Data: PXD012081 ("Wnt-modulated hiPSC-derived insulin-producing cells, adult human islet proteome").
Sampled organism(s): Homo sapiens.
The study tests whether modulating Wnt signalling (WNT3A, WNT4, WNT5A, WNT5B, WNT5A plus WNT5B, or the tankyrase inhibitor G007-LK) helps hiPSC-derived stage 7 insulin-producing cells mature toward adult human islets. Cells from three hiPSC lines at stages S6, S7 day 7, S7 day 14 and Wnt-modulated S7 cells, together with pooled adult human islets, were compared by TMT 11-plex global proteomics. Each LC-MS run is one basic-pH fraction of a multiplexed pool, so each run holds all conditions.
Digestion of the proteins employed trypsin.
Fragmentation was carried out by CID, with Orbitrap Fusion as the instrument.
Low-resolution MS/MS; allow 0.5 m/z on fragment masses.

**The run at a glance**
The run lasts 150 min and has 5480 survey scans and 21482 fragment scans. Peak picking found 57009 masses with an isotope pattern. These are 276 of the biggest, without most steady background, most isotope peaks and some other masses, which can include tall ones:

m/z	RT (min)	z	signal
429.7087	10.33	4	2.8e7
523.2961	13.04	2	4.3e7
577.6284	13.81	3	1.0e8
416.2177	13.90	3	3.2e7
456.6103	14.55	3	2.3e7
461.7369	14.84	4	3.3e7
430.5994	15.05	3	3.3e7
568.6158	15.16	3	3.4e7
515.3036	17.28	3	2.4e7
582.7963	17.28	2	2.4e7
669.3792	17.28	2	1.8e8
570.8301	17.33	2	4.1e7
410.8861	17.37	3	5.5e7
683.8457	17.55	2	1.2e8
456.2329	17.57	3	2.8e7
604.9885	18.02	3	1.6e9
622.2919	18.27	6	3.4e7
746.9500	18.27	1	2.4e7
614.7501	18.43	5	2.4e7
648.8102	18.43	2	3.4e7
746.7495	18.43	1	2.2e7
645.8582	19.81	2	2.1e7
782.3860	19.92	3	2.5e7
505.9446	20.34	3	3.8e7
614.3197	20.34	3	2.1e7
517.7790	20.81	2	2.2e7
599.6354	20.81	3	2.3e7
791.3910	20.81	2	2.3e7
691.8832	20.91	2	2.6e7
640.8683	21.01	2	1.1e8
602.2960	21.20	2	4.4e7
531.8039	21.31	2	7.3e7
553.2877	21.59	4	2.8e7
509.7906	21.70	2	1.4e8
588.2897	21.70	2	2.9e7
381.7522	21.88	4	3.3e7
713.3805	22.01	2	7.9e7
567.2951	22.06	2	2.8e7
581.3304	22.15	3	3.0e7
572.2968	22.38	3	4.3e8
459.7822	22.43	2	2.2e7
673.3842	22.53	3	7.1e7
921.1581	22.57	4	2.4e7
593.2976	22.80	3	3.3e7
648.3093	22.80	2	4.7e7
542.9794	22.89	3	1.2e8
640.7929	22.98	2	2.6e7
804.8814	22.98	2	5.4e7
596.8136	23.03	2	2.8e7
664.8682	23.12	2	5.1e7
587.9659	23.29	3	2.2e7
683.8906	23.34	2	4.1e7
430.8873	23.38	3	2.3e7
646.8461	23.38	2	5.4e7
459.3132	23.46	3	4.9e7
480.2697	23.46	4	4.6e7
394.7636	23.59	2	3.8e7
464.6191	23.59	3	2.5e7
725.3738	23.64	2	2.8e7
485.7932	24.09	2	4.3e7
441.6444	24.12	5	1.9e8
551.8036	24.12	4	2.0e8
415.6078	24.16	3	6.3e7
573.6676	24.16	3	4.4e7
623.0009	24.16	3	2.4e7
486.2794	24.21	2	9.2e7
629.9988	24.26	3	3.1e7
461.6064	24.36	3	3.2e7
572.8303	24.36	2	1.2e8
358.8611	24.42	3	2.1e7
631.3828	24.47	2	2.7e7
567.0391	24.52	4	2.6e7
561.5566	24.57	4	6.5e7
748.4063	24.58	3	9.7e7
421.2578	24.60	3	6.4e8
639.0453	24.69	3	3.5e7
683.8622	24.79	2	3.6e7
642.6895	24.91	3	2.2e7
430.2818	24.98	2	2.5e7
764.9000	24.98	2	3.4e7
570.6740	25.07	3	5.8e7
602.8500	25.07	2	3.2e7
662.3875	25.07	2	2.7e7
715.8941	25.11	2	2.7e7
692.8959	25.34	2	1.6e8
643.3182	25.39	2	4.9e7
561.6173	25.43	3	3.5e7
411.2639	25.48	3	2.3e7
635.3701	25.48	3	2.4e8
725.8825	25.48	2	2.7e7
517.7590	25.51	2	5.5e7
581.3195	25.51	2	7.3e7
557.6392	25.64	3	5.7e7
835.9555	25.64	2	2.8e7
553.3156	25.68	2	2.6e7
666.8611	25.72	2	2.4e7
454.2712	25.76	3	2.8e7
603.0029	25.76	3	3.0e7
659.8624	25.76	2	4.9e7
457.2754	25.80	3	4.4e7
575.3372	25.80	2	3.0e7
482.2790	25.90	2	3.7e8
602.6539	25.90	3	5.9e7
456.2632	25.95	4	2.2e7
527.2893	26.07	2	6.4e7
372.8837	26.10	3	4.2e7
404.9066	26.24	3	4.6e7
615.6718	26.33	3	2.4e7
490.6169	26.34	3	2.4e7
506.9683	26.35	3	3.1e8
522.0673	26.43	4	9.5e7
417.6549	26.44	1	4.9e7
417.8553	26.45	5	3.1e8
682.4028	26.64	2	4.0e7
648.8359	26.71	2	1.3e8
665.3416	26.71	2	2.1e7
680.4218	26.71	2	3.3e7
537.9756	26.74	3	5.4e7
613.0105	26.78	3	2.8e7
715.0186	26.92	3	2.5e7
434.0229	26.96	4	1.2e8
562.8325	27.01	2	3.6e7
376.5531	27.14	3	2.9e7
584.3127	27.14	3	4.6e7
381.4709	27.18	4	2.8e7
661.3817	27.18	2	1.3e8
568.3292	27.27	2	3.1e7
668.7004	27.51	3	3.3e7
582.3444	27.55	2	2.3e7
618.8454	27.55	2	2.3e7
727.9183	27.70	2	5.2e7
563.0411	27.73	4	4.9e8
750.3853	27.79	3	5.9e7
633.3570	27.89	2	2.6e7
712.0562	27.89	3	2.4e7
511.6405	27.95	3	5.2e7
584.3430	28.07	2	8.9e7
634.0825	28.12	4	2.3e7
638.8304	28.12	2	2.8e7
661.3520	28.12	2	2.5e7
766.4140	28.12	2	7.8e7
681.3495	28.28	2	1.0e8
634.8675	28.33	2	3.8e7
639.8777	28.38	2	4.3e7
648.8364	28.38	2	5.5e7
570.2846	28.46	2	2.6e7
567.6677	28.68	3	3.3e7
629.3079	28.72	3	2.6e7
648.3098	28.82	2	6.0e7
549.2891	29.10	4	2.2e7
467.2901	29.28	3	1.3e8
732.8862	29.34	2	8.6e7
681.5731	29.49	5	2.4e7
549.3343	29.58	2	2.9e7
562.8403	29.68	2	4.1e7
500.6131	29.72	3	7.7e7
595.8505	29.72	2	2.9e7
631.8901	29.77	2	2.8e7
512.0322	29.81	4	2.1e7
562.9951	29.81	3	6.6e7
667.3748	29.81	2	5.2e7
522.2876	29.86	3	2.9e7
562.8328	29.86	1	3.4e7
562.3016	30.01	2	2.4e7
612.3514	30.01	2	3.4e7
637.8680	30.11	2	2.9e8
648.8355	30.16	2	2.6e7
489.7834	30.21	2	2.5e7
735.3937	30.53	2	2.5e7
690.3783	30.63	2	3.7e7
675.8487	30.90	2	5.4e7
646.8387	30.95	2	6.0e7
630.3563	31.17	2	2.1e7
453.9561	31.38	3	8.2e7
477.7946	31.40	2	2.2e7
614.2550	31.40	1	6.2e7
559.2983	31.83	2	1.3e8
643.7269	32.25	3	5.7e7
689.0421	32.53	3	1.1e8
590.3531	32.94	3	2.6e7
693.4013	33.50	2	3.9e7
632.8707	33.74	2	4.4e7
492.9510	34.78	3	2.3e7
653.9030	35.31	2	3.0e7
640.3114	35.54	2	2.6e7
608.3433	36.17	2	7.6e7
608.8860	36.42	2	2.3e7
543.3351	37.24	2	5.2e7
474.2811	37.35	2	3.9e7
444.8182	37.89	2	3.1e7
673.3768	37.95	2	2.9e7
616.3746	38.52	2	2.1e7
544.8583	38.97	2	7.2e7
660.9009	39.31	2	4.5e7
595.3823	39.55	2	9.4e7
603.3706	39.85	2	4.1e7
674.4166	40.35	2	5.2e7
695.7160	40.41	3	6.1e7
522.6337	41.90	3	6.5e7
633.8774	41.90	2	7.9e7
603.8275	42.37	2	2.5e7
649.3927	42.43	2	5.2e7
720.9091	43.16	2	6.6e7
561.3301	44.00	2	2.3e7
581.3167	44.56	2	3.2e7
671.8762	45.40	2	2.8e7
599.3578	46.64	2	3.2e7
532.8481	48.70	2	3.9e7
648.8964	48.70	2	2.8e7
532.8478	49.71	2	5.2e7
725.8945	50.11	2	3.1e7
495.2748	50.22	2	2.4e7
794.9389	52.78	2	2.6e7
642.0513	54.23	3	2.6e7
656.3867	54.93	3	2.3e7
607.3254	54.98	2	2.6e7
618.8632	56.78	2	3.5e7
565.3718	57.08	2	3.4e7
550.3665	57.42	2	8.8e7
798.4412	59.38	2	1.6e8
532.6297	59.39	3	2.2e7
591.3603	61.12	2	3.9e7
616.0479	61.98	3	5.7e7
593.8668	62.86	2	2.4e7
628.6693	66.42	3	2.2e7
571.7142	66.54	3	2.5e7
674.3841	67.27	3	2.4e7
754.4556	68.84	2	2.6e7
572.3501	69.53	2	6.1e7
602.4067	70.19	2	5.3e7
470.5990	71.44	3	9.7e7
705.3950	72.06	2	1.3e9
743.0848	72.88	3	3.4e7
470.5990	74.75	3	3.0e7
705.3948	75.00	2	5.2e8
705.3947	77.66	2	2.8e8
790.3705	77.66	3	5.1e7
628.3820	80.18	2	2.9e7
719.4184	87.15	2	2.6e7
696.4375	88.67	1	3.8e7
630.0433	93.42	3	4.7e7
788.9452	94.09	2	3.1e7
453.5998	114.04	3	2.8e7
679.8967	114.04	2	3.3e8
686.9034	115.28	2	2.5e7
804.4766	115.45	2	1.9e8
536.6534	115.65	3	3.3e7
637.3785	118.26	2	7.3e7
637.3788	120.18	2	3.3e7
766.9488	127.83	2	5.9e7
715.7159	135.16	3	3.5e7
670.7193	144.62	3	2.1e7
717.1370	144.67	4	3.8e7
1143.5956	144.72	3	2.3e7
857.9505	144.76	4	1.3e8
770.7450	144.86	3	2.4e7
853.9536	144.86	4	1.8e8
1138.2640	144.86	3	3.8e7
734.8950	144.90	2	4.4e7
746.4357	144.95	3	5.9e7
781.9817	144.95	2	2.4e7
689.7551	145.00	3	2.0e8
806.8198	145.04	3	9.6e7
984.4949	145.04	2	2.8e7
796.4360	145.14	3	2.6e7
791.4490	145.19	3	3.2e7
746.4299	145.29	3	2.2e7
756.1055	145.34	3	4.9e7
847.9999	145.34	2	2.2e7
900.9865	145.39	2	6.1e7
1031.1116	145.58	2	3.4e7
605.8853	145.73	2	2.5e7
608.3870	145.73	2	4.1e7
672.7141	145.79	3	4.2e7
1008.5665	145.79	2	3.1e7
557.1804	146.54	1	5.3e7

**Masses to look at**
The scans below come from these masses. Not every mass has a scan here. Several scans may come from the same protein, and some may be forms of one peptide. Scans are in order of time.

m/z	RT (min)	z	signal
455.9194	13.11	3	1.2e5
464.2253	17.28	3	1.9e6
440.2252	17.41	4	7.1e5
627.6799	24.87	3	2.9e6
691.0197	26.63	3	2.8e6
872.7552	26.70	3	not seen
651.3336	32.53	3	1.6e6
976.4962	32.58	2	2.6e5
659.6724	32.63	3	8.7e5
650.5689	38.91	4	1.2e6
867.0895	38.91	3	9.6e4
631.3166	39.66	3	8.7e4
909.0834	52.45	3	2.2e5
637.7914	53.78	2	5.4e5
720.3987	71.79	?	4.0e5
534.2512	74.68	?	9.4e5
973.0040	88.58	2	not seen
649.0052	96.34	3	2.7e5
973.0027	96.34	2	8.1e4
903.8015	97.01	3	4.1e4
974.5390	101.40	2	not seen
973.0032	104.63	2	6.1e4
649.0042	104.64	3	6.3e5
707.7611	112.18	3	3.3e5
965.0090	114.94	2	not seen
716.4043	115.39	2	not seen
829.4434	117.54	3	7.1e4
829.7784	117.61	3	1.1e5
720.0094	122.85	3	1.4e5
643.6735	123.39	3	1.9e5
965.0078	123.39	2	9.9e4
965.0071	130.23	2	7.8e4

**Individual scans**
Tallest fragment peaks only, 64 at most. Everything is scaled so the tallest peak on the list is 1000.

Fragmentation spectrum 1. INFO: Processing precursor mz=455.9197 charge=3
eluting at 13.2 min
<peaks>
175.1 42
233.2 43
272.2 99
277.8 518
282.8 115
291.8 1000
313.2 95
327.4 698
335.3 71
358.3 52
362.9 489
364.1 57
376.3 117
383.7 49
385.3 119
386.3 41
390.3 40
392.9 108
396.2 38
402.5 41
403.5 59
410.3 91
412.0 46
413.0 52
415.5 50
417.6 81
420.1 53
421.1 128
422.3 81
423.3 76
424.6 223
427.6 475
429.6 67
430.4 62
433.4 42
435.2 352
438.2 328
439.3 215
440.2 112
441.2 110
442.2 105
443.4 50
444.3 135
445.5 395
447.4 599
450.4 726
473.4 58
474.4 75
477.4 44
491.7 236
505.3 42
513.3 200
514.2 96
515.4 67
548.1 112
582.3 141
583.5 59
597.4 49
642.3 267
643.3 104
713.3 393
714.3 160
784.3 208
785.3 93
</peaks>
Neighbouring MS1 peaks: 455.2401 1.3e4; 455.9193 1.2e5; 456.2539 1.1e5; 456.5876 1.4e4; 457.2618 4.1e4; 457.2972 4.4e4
ID: (tmt)-GASHAAEQLPR 99%
Peak labels: 291.8 (b4^2), 327.4 (b5^2), 362.9 (b6^2), 427.6 (b7^2), 713.3 (y6), 642.3 (y5), 491.7 (b8^2), 784.3 (y7), 513.3 (y4), 714.3 (y6+i), 582.3 (b4), 385.3 (y3), 548.1 (b9^2), 392.9 (y7^2), 643.3 (y5+i), 272.2 (y2), 785.3 (y7+i), 583.5 (b4+i), 358.3 (b2), 175.1 (y1), 386.3 (y3+i)

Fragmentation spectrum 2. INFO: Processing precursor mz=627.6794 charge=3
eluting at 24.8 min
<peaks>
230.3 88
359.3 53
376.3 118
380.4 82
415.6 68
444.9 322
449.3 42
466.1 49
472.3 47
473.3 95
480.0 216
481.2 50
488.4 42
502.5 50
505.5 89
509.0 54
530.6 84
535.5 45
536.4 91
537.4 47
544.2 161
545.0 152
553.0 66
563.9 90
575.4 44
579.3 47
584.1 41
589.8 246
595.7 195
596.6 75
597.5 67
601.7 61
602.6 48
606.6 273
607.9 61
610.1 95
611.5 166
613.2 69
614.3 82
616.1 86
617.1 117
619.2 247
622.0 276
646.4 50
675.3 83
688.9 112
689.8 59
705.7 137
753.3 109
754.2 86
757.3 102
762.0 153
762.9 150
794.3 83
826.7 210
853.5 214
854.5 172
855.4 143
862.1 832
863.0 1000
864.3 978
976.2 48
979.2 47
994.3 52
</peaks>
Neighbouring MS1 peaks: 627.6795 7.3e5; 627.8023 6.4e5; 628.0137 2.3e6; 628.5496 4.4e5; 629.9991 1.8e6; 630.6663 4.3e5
ID: (tmt)-ELK(tmt)EEC(cam)EEK(tmt) 99%
Peak labels: 622.0 (parent-H2O^3), 480.0 (b4^2), 544.2 (b5^2), 762.0 (y8^2), 705.7 (y7^2), 376.3 (y1), 688.9 (b7^2), 505.5 (y2), 794.3 (y4), 472.3 (b2)

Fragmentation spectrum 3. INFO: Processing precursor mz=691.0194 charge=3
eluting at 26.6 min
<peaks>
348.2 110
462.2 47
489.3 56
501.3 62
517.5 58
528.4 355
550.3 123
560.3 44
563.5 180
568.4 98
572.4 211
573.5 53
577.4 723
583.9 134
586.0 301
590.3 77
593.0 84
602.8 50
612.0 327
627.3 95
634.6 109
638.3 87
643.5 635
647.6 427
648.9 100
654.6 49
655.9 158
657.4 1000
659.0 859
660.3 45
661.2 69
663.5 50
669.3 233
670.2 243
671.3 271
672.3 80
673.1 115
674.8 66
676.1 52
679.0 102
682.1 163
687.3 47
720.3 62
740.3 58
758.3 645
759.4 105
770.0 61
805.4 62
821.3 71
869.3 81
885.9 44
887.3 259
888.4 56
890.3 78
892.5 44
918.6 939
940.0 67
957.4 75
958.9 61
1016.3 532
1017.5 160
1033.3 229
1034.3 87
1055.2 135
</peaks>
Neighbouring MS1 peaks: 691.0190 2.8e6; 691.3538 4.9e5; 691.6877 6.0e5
ID: (tmt)-ATVAVSEEHC(cam)APGATSVR 99%
Peak labels: 657.4 (y12^2 or b10^2), 577.4 (b9^2), 758.3 (y8 or b6), 1016.3 (b8), 528.4 (y10^2), 671.3 (b5), 887.3 (b7), 670.2 (y7-NH3), 669.3 (y7-H2O), 572.4 (b4), 1017.5 (b8+i), 1055.2 (y10), 568.4 (b9-H2O^2), 593.0 (y11^2), 869.3 (b7-H2O), 672.3 (b5+i), 590.3 (y6), 805.4 (b14^2), 501.3 (b3), 770.0 (b13^2), 888.4 (b7+i), 573.5 (b4+i), 462.2 (y4), 687.3 (y7), 885.9 (y17^2)

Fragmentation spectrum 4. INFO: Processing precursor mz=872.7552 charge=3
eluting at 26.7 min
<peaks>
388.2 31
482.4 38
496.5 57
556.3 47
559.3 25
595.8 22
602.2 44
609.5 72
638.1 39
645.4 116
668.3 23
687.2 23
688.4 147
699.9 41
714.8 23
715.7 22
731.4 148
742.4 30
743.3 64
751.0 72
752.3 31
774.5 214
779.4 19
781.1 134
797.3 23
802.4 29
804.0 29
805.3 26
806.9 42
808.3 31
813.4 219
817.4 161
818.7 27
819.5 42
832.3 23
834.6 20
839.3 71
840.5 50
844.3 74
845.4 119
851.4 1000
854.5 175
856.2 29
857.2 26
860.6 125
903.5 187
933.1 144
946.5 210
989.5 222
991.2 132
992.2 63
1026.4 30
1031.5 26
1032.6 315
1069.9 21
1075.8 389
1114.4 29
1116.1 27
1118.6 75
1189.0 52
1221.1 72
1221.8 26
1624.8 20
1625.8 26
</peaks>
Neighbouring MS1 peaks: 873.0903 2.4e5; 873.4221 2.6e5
ID: (tmt)-ASPAPGSGHPEGPGAHLDM(ox)NSLDR picked at isotope +1 98%
Peak labels: 813.4 (y15^2), 854.5 (b8), 933.1 (b18^2), 991.2 (b9), 1221.1 (b23^2), 751.0 (y6), 992.2 (b9+i), 556.3 (b4), 699.9 (y13^2), 388.2 (b2), 1114.4 (y22^2), 1116.1 (y9), 714.8 (b14^2), 797.3 (b7), 1624.8 (y15)

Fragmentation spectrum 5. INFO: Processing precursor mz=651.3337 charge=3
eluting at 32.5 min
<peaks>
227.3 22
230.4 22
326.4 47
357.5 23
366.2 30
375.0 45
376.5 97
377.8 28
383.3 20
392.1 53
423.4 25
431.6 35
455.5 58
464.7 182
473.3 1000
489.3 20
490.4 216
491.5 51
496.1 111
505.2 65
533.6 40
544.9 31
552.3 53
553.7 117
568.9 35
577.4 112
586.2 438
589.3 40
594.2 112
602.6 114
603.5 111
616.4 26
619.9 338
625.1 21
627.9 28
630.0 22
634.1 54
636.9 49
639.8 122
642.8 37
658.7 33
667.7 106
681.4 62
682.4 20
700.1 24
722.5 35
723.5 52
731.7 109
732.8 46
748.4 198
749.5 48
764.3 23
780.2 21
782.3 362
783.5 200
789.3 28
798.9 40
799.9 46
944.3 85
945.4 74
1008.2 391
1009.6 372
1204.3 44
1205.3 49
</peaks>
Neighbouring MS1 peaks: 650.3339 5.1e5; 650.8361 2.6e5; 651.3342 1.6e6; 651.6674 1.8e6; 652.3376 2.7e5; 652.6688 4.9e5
ID: (tmt)-YC(cam)QTPEPVEENK(tmt) 99%
Peak labels: 586.2 (y8^2), 1008.2 (b6), 782.3 (b4), 490.4 (y2), 783.5 (b4+i), 748.4 (y4), 553.7 (b7^2), 602.6 (b8^2 or y3-NH3), 496.1 (b6-H2O^2 or b6-NH3^2), 731.7 (b10^2), 667.7 (b9^2), 376.5 (y1), 681.4 (b3), 491.5 (y2+i), 749.5 (y4+i), 682.4 (b3+i)

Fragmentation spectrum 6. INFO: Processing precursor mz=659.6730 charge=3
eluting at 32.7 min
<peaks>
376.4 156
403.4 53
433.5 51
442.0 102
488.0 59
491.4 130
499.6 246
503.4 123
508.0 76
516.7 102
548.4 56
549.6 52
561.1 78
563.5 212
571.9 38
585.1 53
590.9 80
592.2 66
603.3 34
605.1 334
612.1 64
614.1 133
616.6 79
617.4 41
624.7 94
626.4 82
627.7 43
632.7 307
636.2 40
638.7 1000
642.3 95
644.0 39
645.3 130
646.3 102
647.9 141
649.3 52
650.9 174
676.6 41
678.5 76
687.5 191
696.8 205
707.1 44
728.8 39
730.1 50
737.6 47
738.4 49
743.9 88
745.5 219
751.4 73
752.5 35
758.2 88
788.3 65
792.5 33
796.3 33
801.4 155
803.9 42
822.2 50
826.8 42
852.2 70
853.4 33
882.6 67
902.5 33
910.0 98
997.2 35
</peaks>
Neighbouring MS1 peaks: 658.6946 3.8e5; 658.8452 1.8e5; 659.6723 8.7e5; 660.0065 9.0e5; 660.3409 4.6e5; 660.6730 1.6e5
ID: (tmt)-SADLEHDQTM(ox)LDK(tmt) 99%
Peak labels: 605.1 (b9-H2O^2), 499.6 (b7^2), 745.5 (b5), 563.5 (b8^2), 687.5 (b10^2), 376.4 (y1), 801.4 (b12^2), 614.1 (b9^2), 491.4 (y2), 503.4 (b3), 442.0 (b6^2), 743.9 (b11^2), 616.6 (b4), 751.4 (y4), 882.6 (b6), 617.4 (b4+i), 752.5 (y4+i)

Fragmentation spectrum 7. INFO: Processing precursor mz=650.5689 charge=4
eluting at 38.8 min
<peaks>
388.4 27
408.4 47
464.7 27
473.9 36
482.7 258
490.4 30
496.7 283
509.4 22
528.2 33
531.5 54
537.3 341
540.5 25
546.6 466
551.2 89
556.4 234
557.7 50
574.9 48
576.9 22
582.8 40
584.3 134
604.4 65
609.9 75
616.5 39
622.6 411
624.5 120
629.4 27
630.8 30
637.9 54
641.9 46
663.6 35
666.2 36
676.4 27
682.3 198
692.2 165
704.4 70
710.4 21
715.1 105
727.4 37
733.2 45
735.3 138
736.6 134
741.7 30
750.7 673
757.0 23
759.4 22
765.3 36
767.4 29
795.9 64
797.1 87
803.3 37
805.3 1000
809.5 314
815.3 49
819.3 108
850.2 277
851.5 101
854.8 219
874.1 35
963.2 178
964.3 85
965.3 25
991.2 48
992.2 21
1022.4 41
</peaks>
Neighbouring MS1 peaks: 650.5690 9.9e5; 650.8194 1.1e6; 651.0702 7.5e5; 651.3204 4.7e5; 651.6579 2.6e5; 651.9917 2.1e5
ID: (tmt)-ASPAPGSGHPEGPGAHLDMNSLDR 99%
Peak labels: 805.3 (y15^2), 750.7 (b15^2), 546.6 (b16^3), 622.6 (b18^3), 537.3 (y15^3), 850.2 (y7), 556.4 (b4), 682.3 (a6 or y20^3), 963.2 (y8), 692.2 (y13^2 or b6-H2O), 735.3 (y6), 819.3 (b16^2), 715.1 (b14^2), 797.1 (b7), 964.3 (y8+i), 604.4 (y5), 637.9 (b12^2), 1022.4 (y20^2), 710.4 (b6)

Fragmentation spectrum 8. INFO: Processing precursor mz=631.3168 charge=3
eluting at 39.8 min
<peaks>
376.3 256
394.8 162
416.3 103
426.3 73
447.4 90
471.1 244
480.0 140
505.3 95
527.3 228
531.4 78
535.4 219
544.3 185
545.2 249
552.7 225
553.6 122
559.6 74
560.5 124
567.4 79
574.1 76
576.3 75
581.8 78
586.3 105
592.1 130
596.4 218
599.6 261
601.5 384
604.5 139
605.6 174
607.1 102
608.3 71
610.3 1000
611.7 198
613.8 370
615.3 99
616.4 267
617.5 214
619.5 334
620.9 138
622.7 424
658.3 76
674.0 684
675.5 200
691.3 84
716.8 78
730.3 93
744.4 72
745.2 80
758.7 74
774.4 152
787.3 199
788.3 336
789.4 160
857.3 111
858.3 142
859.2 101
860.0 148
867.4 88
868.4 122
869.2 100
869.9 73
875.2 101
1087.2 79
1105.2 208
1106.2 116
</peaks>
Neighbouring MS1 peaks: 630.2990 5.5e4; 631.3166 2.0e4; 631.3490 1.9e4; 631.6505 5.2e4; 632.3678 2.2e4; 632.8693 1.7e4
ID: (tmt)-SVEQDSTELFTNHR 99%
Peak labels: 610.3 (y10^2), 674.0 (y5 or y11^2), 788.3 (b5 or y13^2), 545.2 (b3), 527.3 (y4 or b3-H2O), 552.7 (y9^2), 787.3 (y6), 858.3 (b6-NH3), 857.3 (b6-H2O), 416.3 (b2), 875.2 (b6), 426.3 (y3)

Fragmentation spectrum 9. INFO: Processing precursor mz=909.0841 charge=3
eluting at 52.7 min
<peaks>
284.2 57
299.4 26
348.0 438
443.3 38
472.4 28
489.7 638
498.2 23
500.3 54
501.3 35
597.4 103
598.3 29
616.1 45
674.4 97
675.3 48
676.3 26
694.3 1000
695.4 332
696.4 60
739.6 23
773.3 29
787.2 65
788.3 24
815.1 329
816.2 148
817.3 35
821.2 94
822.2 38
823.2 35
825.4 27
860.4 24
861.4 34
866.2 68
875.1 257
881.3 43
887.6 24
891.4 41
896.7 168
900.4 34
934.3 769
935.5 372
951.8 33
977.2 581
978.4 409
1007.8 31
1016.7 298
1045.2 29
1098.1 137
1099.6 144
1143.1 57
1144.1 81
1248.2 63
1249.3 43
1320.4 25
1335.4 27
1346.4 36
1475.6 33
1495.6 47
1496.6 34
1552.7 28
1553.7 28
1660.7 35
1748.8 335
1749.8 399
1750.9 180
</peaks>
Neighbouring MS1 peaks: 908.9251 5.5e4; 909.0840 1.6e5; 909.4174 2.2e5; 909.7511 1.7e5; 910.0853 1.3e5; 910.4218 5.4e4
ID: (tmt)-AC(cam)TSGDLPGC(cam)SC(cam)GPVPGEPPGPGNR 99%
Peak labels: 694.3 (y7), 934.3 (b7), 489.7 (y10^2), 977.2 (y10), 348.0 (y7^2), 978.4 (y10+i), 1749.8 (b15+i), 1748.8 (b15), 695.4 (y7+i), 1016.7 (b18^2), 875.1 (b15^2), 896.7 (y18^2), 597.4 (y6), 821.2 (b6), 1248.2 (b10), 500.3 (y5), 1495.6 (b12), 1249.3 (b10+i), 822.2 (b6+i), 1496.6 (b12+i), 951.8 (b17^2), 598.3 (y6+i), 1552.7 (b13), 1553.7 (b13+i), 825.4 (b14^2), 1335.4 (b11)

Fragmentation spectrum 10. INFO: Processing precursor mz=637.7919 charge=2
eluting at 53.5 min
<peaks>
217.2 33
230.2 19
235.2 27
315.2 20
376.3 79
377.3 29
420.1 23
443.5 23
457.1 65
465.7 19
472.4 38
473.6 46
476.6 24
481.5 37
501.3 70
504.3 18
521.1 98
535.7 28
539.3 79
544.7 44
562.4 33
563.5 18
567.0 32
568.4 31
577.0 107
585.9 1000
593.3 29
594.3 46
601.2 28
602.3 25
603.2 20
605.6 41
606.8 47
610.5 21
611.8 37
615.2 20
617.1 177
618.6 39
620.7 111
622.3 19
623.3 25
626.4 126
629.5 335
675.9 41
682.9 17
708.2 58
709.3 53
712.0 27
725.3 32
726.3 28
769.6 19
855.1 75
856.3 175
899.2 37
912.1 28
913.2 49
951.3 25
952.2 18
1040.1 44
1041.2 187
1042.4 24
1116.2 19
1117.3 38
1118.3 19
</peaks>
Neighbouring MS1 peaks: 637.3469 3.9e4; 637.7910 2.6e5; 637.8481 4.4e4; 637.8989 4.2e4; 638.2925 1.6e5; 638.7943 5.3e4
ID: (tmt)-FSEDFGQES 70%
Peak labels: 629.5 (parent-NH3^2), 855.1 (b5), 708.2 (b4), 567.0 (y5), 420.1 (y4)

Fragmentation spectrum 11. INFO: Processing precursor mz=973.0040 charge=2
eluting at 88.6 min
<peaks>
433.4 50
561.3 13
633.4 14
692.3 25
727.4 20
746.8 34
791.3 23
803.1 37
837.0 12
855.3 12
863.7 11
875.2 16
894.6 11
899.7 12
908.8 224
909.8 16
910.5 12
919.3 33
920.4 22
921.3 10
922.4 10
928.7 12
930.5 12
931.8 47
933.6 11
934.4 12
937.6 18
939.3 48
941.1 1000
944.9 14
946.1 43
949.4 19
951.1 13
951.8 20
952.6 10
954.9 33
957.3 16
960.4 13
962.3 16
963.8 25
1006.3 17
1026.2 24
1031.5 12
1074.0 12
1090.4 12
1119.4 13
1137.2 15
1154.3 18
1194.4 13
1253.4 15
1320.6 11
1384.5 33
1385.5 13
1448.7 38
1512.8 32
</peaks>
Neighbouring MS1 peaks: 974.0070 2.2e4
ID: (tmt)-M(ox)AIMVQSPM(ox)FDGK(tmt) 90%
Peak labels: 433.4 (y2), 939.3 (y6), 1384.5 (y10), 919.3 (b6), 963.8 (parent-H2O^2), 692.3 (b4), 1026.2 (y7), 791.3 (b5), 920.4 (b6+i), 1385.5 (y10+i)

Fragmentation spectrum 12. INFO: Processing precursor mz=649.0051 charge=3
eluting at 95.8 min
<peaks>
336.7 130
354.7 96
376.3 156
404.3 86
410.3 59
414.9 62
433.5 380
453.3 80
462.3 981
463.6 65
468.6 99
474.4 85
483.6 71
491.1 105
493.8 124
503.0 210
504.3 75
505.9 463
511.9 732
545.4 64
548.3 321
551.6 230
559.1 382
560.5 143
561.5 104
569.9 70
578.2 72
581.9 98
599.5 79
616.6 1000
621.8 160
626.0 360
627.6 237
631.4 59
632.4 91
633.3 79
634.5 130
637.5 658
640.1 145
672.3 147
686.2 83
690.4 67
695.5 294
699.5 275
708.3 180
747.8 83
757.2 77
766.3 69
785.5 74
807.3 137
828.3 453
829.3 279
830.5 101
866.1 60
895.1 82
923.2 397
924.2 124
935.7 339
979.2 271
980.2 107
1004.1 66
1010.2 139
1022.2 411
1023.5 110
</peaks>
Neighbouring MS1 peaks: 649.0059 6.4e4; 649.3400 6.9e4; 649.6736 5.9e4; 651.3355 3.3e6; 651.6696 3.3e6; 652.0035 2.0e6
ID: (tmt)-M(ox)AIM(ox)VQSPMFDGK(tmt) 99%
Peak labels: 462.3 (y6^2), 511.9 (b7^2), 505.9 (y7^2), 433.5 (y2), 626.0 (b9^2), 935.7 (b6), 548.3 (y3), 695.5 (y4), 699.5 (b10^2), 503.0 (b7-H2O^2), 708.3 (b4), 376.3 (y1), 560.5 (b8^2), 807.3 (b5), 468.6 (b6^2), 757.2 (b11^2), 569.9 (y8^2)

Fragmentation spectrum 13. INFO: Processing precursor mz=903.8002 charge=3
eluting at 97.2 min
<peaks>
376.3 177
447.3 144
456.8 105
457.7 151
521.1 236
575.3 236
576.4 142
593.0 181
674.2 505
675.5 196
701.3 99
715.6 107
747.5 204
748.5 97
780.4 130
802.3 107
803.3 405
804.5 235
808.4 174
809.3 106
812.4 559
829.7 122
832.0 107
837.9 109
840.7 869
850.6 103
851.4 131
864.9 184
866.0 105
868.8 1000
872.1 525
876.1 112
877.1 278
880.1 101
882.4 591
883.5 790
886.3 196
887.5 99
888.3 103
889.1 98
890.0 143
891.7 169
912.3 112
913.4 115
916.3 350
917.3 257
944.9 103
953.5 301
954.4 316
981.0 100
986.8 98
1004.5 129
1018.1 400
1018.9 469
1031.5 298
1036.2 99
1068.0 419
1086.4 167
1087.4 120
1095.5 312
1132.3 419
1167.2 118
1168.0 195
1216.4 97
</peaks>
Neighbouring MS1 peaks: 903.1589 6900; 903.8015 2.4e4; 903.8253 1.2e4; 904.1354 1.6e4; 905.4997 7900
ID: (tmt)-GATELTHEDYM(ox)EGILEVQAK(tmt) picked at isotope +1 80%; (tmt)-GATELTHEDYM(ox)EGILEVQ(deam)AK(tmt) 5%
Deamidation and a 13C precursor both add about 1 Da.
Peak labels (best match): 840.7 (b13^2), 674.2 (y4), 803.3 (y5), 1018.1 (b16^2), 916.3 (y6), 954.4 (y14^2), 953.5 (b15^2), 917.3 (y6+i), 575.3 (y3), 804.5 (y5+i), 747.5 (b11^2), 1086.4 (y8), 447.3 (y2), 1004.5 (y15^2), 1087.4 (y8+i), 1167.2 (b19^2 or y18-H2O^2), 802.3 (b6), 701.3 (b5)

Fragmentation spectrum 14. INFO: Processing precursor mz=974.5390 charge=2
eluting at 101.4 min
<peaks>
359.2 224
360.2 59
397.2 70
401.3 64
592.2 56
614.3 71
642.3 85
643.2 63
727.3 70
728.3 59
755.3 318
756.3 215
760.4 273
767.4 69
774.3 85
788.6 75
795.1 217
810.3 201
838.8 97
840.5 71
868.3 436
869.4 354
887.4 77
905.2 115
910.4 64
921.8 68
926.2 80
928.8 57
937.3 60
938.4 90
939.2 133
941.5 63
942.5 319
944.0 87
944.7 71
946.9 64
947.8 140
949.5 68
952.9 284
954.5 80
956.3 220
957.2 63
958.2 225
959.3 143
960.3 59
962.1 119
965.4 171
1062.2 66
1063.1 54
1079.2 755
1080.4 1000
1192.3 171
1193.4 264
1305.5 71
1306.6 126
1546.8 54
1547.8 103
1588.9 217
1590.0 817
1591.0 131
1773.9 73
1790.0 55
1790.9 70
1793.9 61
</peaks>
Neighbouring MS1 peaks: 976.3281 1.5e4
ID: (tmt)-EPWLLPSQHNDIIR picked at isotope +1 85%; (tmt)-EPWLLPSQHN(deam)DIIR 10%; (tmt)-EPWLLPSQ(deam)HNDIIR 5%
Deamidation and a 13C precursor both add about 1 Da.
Peak labels (best match): 1079.2 (y9), 868.3 (b5), 755.3 (b4), 359.2 (b1), 1588.9 (y13), 795.1 (y13^2), 1192.3 (y10), 642.3 (b3), 840.5 (a5), 614.3 (a3), 1305.5 (y11), 727.3 (a4), 767.4 (y6), 401.3 (y3), 937.3 (a6), 360.2 (b1+i), 1546.8 (b11)

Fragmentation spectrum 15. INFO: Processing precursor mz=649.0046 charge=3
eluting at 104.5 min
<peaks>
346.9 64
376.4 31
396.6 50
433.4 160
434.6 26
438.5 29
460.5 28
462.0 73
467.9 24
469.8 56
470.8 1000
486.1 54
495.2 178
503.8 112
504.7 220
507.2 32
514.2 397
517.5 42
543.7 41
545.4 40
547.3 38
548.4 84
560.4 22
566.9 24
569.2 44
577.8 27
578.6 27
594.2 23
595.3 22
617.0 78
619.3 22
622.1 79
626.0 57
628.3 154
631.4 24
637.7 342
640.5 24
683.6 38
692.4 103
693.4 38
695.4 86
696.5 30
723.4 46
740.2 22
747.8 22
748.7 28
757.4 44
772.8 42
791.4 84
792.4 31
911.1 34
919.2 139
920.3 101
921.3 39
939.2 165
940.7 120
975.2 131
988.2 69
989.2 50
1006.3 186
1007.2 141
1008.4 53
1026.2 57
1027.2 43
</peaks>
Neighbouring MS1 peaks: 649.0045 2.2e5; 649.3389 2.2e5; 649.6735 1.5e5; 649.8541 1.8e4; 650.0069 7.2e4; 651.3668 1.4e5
The same neutral mass as scan 11, at another charge, but 16 min later. A modification may sit on another residue here, which would move the fragments between the two sites. Shared peaks include that scan's b4, b5, b6, y2 and y6.
ID: (tmt)-MAIM(ox)VQSPM(ox)FDGK(tmt) 90%; (tmt)-M(ox)AIMVQSPM(ox)FDGK(tmt) 10%
Too few site-determining ions to place the modification firmly.
Peak labels (best match): 514.2 (y7^2), 1006.3 (b7), 939.2 (y6), 433.4 (y2), 1007.2 (b7+i), 919.2 (b6), 503.8 (b7^2), 692.4 (b4), 920.3 (b6+i), 695.4 (y4), 548.4 (y3), 791.4 (b5), 545.4 (b3), 693.4 (b4+i), 792.4 (b5+i), 696.5 (y4+i), 577.8 (y8^2), 434.6 (y2+i)

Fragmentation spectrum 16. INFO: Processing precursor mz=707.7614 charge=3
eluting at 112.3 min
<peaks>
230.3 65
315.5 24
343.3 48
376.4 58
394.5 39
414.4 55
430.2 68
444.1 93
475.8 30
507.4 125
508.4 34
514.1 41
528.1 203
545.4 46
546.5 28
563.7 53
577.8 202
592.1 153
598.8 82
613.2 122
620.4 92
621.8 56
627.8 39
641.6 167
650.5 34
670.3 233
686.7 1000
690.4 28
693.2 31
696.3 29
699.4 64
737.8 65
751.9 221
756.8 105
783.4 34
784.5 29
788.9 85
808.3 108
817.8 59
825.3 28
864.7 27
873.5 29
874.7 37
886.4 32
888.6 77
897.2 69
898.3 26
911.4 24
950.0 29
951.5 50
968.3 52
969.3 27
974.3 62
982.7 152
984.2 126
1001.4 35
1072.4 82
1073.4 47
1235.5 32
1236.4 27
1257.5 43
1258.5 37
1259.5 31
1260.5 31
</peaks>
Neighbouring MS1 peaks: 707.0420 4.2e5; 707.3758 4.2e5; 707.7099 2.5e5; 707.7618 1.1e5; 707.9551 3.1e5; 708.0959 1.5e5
ID: (tmt)-AEK(tmt)VPAVANYIMK(tmt) 99%
Peak labels: 670.3 (b9^2), 751.9 (b10^2), 528.1 (b6^2), 577.8 (b7^2), 507.4 (y2), 613.2 (b8^2), 808.3 (b11^2), 444.1 (b4^2), 620.4 (y3), 430.2 (b2), 376.4 (y1), 783.4 (y4), 508.4 (y2+i), 873.5 (b12^2)

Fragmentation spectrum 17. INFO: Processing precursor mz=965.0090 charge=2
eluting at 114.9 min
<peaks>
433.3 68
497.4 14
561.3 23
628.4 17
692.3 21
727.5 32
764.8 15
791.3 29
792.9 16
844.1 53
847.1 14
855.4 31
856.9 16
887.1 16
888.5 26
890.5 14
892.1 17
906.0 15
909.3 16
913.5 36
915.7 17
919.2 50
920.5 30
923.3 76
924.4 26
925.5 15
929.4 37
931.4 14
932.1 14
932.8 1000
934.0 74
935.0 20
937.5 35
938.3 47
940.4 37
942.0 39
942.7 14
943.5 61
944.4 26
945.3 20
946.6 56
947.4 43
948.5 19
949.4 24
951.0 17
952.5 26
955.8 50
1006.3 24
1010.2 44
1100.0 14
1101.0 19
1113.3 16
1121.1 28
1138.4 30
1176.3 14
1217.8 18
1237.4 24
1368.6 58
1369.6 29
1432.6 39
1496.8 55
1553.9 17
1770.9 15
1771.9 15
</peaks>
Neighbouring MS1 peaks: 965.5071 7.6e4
Relative to scan 15, the neutral mass is about 15.99 Da lighter. Recurring here: scan 15's b4, b5, b7 and y2. Moved by the same mass: scan 15's y6 to 923.3.
ID: (tmt)-M(ox)AIMVQSPMFDGK(tmt) 98%
Peak labels: 923.3 (y6), 433.3 (y2), 1368.6 (y10), 1496.8 (b11), 955.8 (parent-H2O^2), 1010.2 (y7), 1138.4 (y8), 1369.6 (y10+i), 791.3 (b5), 924.4 (y6+i), 1237.4 (y9), 1006.3 (b7), 561.3 (b3), 692.3 (b4)

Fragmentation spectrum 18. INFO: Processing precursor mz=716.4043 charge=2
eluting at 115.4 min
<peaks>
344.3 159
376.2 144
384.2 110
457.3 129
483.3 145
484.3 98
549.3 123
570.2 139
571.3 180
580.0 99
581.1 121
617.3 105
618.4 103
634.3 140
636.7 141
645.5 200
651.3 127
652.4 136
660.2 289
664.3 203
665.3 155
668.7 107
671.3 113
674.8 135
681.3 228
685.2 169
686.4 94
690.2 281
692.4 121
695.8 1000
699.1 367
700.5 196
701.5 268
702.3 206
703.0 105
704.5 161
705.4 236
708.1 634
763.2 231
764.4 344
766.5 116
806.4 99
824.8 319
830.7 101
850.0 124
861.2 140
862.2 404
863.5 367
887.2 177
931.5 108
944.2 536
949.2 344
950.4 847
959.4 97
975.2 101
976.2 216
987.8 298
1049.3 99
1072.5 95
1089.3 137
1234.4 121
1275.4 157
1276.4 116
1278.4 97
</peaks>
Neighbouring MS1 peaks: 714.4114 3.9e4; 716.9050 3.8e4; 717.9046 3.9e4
ID: (tmt)-NILC(cam)MPIVSR 60%; (tmt)-NILDNC(cam)PK(tmt) 5%
Different peptides fit this precursor.
Peak labels (best match): 862.2 (y7), 571.3 (y5), 344.3 (b1), 570.2 (b3), 457.3 (b2)

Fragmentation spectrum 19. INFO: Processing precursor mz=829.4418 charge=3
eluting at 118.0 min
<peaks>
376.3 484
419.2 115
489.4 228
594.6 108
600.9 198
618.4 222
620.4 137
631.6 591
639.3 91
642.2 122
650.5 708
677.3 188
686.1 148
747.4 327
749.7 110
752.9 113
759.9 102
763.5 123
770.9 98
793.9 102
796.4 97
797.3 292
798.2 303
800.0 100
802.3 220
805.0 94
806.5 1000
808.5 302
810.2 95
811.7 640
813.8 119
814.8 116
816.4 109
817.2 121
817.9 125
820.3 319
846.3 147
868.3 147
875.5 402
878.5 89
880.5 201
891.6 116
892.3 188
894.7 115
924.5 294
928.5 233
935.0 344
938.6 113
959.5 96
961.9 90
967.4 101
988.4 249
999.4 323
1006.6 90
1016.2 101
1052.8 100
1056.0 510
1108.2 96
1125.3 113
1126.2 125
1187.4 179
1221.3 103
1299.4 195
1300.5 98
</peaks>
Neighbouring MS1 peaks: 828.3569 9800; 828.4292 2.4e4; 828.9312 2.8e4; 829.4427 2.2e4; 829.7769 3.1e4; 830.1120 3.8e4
ID: (tmt)-NSSLPDENNVAQLQEELK(tmt) 90%
Peak labels: 806.5 (b13^2), 650.5 (b10^2), 1056.0 (b17^2), 376.3 (y1), 875.5 (y5), 935.0 (b15^2), 747.4 (y4), 999.4 (b16^2), 928.5 (y14^2), 489.4 (y2), 618.4 (y3), 600.9 (b9^2), 686.1 (b11^2), 594.6 (y8^2)

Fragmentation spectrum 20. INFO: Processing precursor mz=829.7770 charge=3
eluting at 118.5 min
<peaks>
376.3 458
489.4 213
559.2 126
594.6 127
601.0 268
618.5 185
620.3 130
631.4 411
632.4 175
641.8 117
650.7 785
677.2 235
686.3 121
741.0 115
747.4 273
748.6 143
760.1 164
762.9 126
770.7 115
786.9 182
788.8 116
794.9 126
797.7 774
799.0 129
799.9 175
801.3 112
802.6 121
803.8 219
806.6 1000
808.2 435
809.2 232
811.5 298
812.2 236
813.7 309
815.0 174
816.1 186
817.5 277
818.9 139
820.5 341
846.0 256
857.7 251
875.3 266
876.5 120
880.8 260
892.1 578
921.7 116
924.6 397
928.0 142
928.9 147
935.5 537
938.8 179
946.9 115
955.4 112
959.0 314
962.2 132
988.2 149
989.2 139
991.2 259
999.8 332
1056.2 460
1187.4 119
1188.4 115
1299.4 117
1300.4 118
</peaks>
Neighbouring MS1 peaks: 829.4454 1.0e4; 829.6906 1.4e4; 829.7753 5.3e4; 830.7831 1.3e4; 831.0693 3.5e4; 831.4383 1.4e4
ID: (tmt)-NSSLPDEN(deam)NVAQLQEELK(tmt) 25%; (tmt)-NSSLPDENNVAQLQEELK(tmt) picked at isotope +1 25%; (tmt)-NSSLPDENN(deam)VAQLQEELK(tmt) 25%; (tmt)-N(deam)SSLPDENNVAQLQEELK(tmt) 10%
Deamidation and a 13C precursor both add about 1 Da.
Peak labels (best match): 806.6 (b13^2), 650.7 (b10^2), 935.5 (b15^2), 1056.2 (b17^2), 376.3 (y1), 631.4 (b4), 999.8 (b16^2), 747.4 (y4), 880.8 (y13^2), 991.2 (b16-H2O^2), 489.4 (y2), 618.5 (y3), 632.4 (b4+i), 928.9 (y14^2), 594.6 (y8^2), 686.3 (b11^2), 641.8 (b10-H2O^2), 955.4 (b7-NH3)

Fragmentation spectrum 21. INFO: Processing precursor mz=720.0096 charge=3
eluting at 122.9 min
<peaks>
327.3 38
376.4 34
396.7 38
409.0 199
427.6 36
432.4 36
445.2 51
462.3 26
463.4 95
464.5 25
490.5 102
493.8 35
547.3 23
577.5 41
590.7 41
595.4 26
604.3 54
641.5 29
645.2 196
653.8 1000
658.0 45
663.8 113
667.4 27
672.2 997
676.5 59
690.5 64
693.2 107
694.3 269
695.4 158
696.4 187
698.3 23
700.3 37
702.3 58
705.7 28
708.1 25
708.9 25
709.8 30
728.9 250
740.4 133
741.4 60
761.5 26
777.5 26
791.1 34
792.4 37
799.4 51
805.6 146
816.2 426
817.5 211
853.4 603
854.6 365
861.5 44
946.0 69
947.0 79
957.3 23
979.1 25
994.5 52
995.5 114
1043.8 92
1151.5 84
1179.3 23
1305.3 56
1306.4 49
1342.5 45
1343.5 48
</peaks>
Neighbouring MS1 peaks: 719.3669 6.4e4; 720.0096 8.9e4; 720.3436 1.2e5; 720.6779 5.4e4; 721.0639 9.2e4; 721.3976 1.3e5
ID: (tmt)-FTVYIPDNYPDGDC(cam)PR 99%
Peak labels: 672.2 (b9^2), 853.4 (b5), 816.2 (y7), 854.6 (b5+i), 409.0 (y7^2), 740.4 (b4), 490.5 (y8^2), 741.4 (b4+i), 1305.3 (y11), 604.3 (y5), 1306.4 (y11+i), 1342.5 (b9), 577.5 (b3), 709.8 (y12^2)

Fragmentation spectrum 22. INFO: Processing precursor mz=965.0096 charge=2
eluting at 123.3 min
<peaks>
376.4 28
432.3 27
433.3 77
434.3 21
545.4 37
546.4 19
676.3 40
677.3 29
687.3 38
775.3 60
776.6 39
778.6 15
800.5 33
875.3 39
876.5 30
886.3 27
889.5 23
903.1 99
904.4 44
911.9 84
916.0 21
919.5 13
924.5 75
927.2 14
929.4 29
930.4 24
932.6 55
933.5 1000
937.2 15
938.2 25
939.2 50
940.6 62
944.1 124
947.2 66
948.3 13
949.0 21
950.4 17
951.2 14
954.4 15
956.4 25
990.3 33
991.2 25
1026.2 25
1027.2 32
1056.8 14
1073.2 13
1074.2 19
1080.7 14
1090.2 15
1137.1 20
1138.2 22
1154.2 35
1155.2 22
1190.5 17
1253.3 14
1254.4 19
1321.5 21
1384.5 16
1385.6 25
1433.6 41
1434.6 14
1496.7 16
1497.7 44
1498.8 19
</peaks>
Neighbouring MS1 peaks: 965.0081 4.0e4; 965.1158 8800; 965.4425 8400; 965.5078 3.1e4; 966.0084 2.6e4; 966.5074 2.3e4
Against scan 15, this peptide measures about 15.99 Da lighter. Recurring here: that scan's b3 and y2. Shifted by that mass: that scan's b4 to 676.3, b5 to 775.3, b6 to 903.1, b7 to 990.3.
ID: (tmt)-MAIMVQSPM(ox)FDGK(tmt) 99%
Peak labels: 903.1 (b6), 433.3 (y2), 775.3 (b5), 1497.7 (y11), 676.3 (b4), 875.3 (a6), 545.4 (b3), 990.3 (b7), 376.4 (y1), 886.3 (b6-NH3), 432.3 (b2), 991.2 (b7+i), 434.3 (y2+i), 1498.8 (y11+i)

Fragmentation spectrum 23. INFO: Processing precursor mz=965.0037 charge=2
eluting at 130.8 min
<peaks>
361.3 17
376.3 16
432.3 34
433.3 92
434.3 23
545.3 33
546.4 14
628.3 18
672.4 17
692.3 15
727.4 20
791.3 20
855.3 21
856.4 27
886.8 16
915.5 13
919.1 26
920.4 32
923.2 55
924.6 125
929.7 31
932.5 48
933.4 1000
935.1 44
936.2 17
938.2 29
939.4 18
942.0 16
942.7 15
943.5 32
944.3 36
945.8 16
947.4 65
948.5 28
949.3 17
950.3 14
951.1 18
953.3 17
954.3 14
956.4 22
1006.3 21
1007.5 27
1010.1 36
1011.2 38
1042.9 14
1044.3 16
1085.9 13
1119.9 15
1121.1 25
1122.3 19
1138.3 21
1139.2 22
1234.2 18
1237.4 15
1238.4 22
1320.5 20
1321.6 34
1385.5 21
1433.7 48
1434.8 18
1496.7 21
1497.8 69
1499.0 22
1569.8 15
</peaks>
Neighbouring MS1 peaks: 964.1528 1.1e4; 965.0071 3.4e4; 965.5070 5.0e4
Same precursor as scan 17, but 16 min later. A modification may sit on another residue here, which would move the fragments between the two sites. Shared peaks include scan 17's b5, b11 and y2.
ID: (tmt)-MAIM(ox)VQSPMFDGK(tmt) 99%
Peak labels: 433.3 (y2), 1497.8 (y11), 432.3 (b2), 545.3 (b3), 434.3 (y2+i), 1496.7 (b11), 791.3 (b5), 546.4 (b3+i)

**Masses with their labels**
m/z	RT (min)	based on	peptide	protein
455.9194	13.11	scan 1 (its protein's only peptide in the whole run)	(tmt)-GASHAAEQLPR	MTHFSD (rests on one peptide)
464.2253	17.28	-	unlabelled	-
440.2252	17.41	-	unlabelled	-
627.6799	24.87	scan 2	(tmt)-ELK(tmt)EEC(cam)EEK(tmt)	ROCK2
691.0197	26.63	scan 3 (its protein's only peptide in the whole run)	(tmt)-ATVAVSEEHC(cam)APGATSVR	KIAA1671 (rests on one peptide)
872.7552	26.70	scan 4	(tmt)-ASPAPGSGHPEGPGAHLDM(ox)NSLDR picked at isotope +1	TOMM70
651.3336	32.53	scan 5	(tmt)-YC(cam)QTPEPVEENK(tmt)	BRAP
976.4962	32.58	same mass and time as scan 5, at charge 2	(tmt)-YC(cam)QTPEPVEENK(tmt)	BRAP
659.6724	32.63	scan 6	(tmt)-SADLEHDQTM(ox)LDK(tmt)	CLASP1
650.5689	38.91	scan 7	(tmt)-ASPAPGSGHPEGPGAHLDMNSLDR	TOMM70
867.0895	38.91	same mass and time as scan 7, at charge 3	(tmt)-ASPAPGSGHPEGPGAHLDMNSLDR	TOMM70
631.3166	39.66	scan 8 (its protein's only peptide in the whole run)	(tmt)-SVEQDSTELFTNHR	BBS9 (rests on one peptide)
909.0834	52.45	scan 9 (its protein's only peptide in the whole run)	(tmt)-AC(cam)TSGDLPGC(cam)SC(cam)GPVPGEPPGPGNR	WNT11 (rests on one peptide)
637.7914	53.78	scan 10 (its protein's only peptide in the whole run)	(tmt)-FSEDFGQES (uncertain)	VPS4A, if the peptide is right (rests on one peptide)
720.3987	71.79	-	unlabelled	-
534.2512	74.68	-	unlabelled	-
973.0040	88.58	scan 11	(tmt)-M(ox)AIMVQSPM(ox)FDGK(tmt)	PARP1
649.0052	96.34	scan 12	(tmt)-M(ox)AIM(ox)VQSPMFDGK(tmt)	PARP1
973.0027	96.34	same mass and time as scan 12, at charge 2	(tmt)-M(ox)AIM(ox)VQSPMFDGK(tmt)	PARP1
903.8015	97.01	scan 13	(tmt)-GATELTHEDYM(ox)EGILEVQAK(tmt) picked at isotope +1 (uncertain)	PSMC3
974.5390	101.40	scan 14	(tmt)-EPWLLPSQHNDIIR picked at isotope +1	GANAB
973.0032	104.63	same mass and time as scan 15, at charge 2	(tmt)-MAIM(ox)VQSPM(ox)FDGK(tmt) (site uncertain)	PARP1
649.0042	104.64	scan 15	(tmt)-MAIM(ox)VQSPM(ox)FDGK(tmt) (site uncertain)	PARP1
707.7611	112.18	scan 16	(tmt)-AEK(tmt)VPAVANYIMK(tmt)	ADNP
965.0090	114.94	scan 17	(tmt)-M(ox)AIMVQSPMFDGK(tmt)	PARP1
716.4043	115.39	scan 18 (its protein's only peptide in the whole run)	(tmt)-NILC(cam)MPIVSR (uncertain)	PDE10A, if the peptide is right (rests on one peptide)
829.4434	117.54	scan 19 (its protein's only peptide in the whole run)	(tmt)-NSSLPDENNVAQLQEELK(tmt)	EVI5L (rests on one peptide)
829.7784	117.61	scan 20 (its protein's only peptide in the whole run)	(tmt)-NSSLPDEN(deam)NVAQLQEELK(tmt) (uncertain)	EVI5L (rests on one peptide)
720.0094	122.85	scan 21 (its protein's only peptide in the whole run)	(tmt)-FTVYIPDNYPDGDC(cam)PR	AKTIP (rests on one peptide)
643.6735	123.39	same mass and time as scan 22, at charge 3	(tmt)-MAIMVQSPM(ox)FDGK(tmt)	PARP1
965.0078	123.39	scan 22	(tmt)-MAIMVQSPM(ox)FDGK(tmt)	PARP1
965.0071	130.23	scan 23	(tmt)-MAIM(ox)VQSPMFDGK(tmt)	PARP1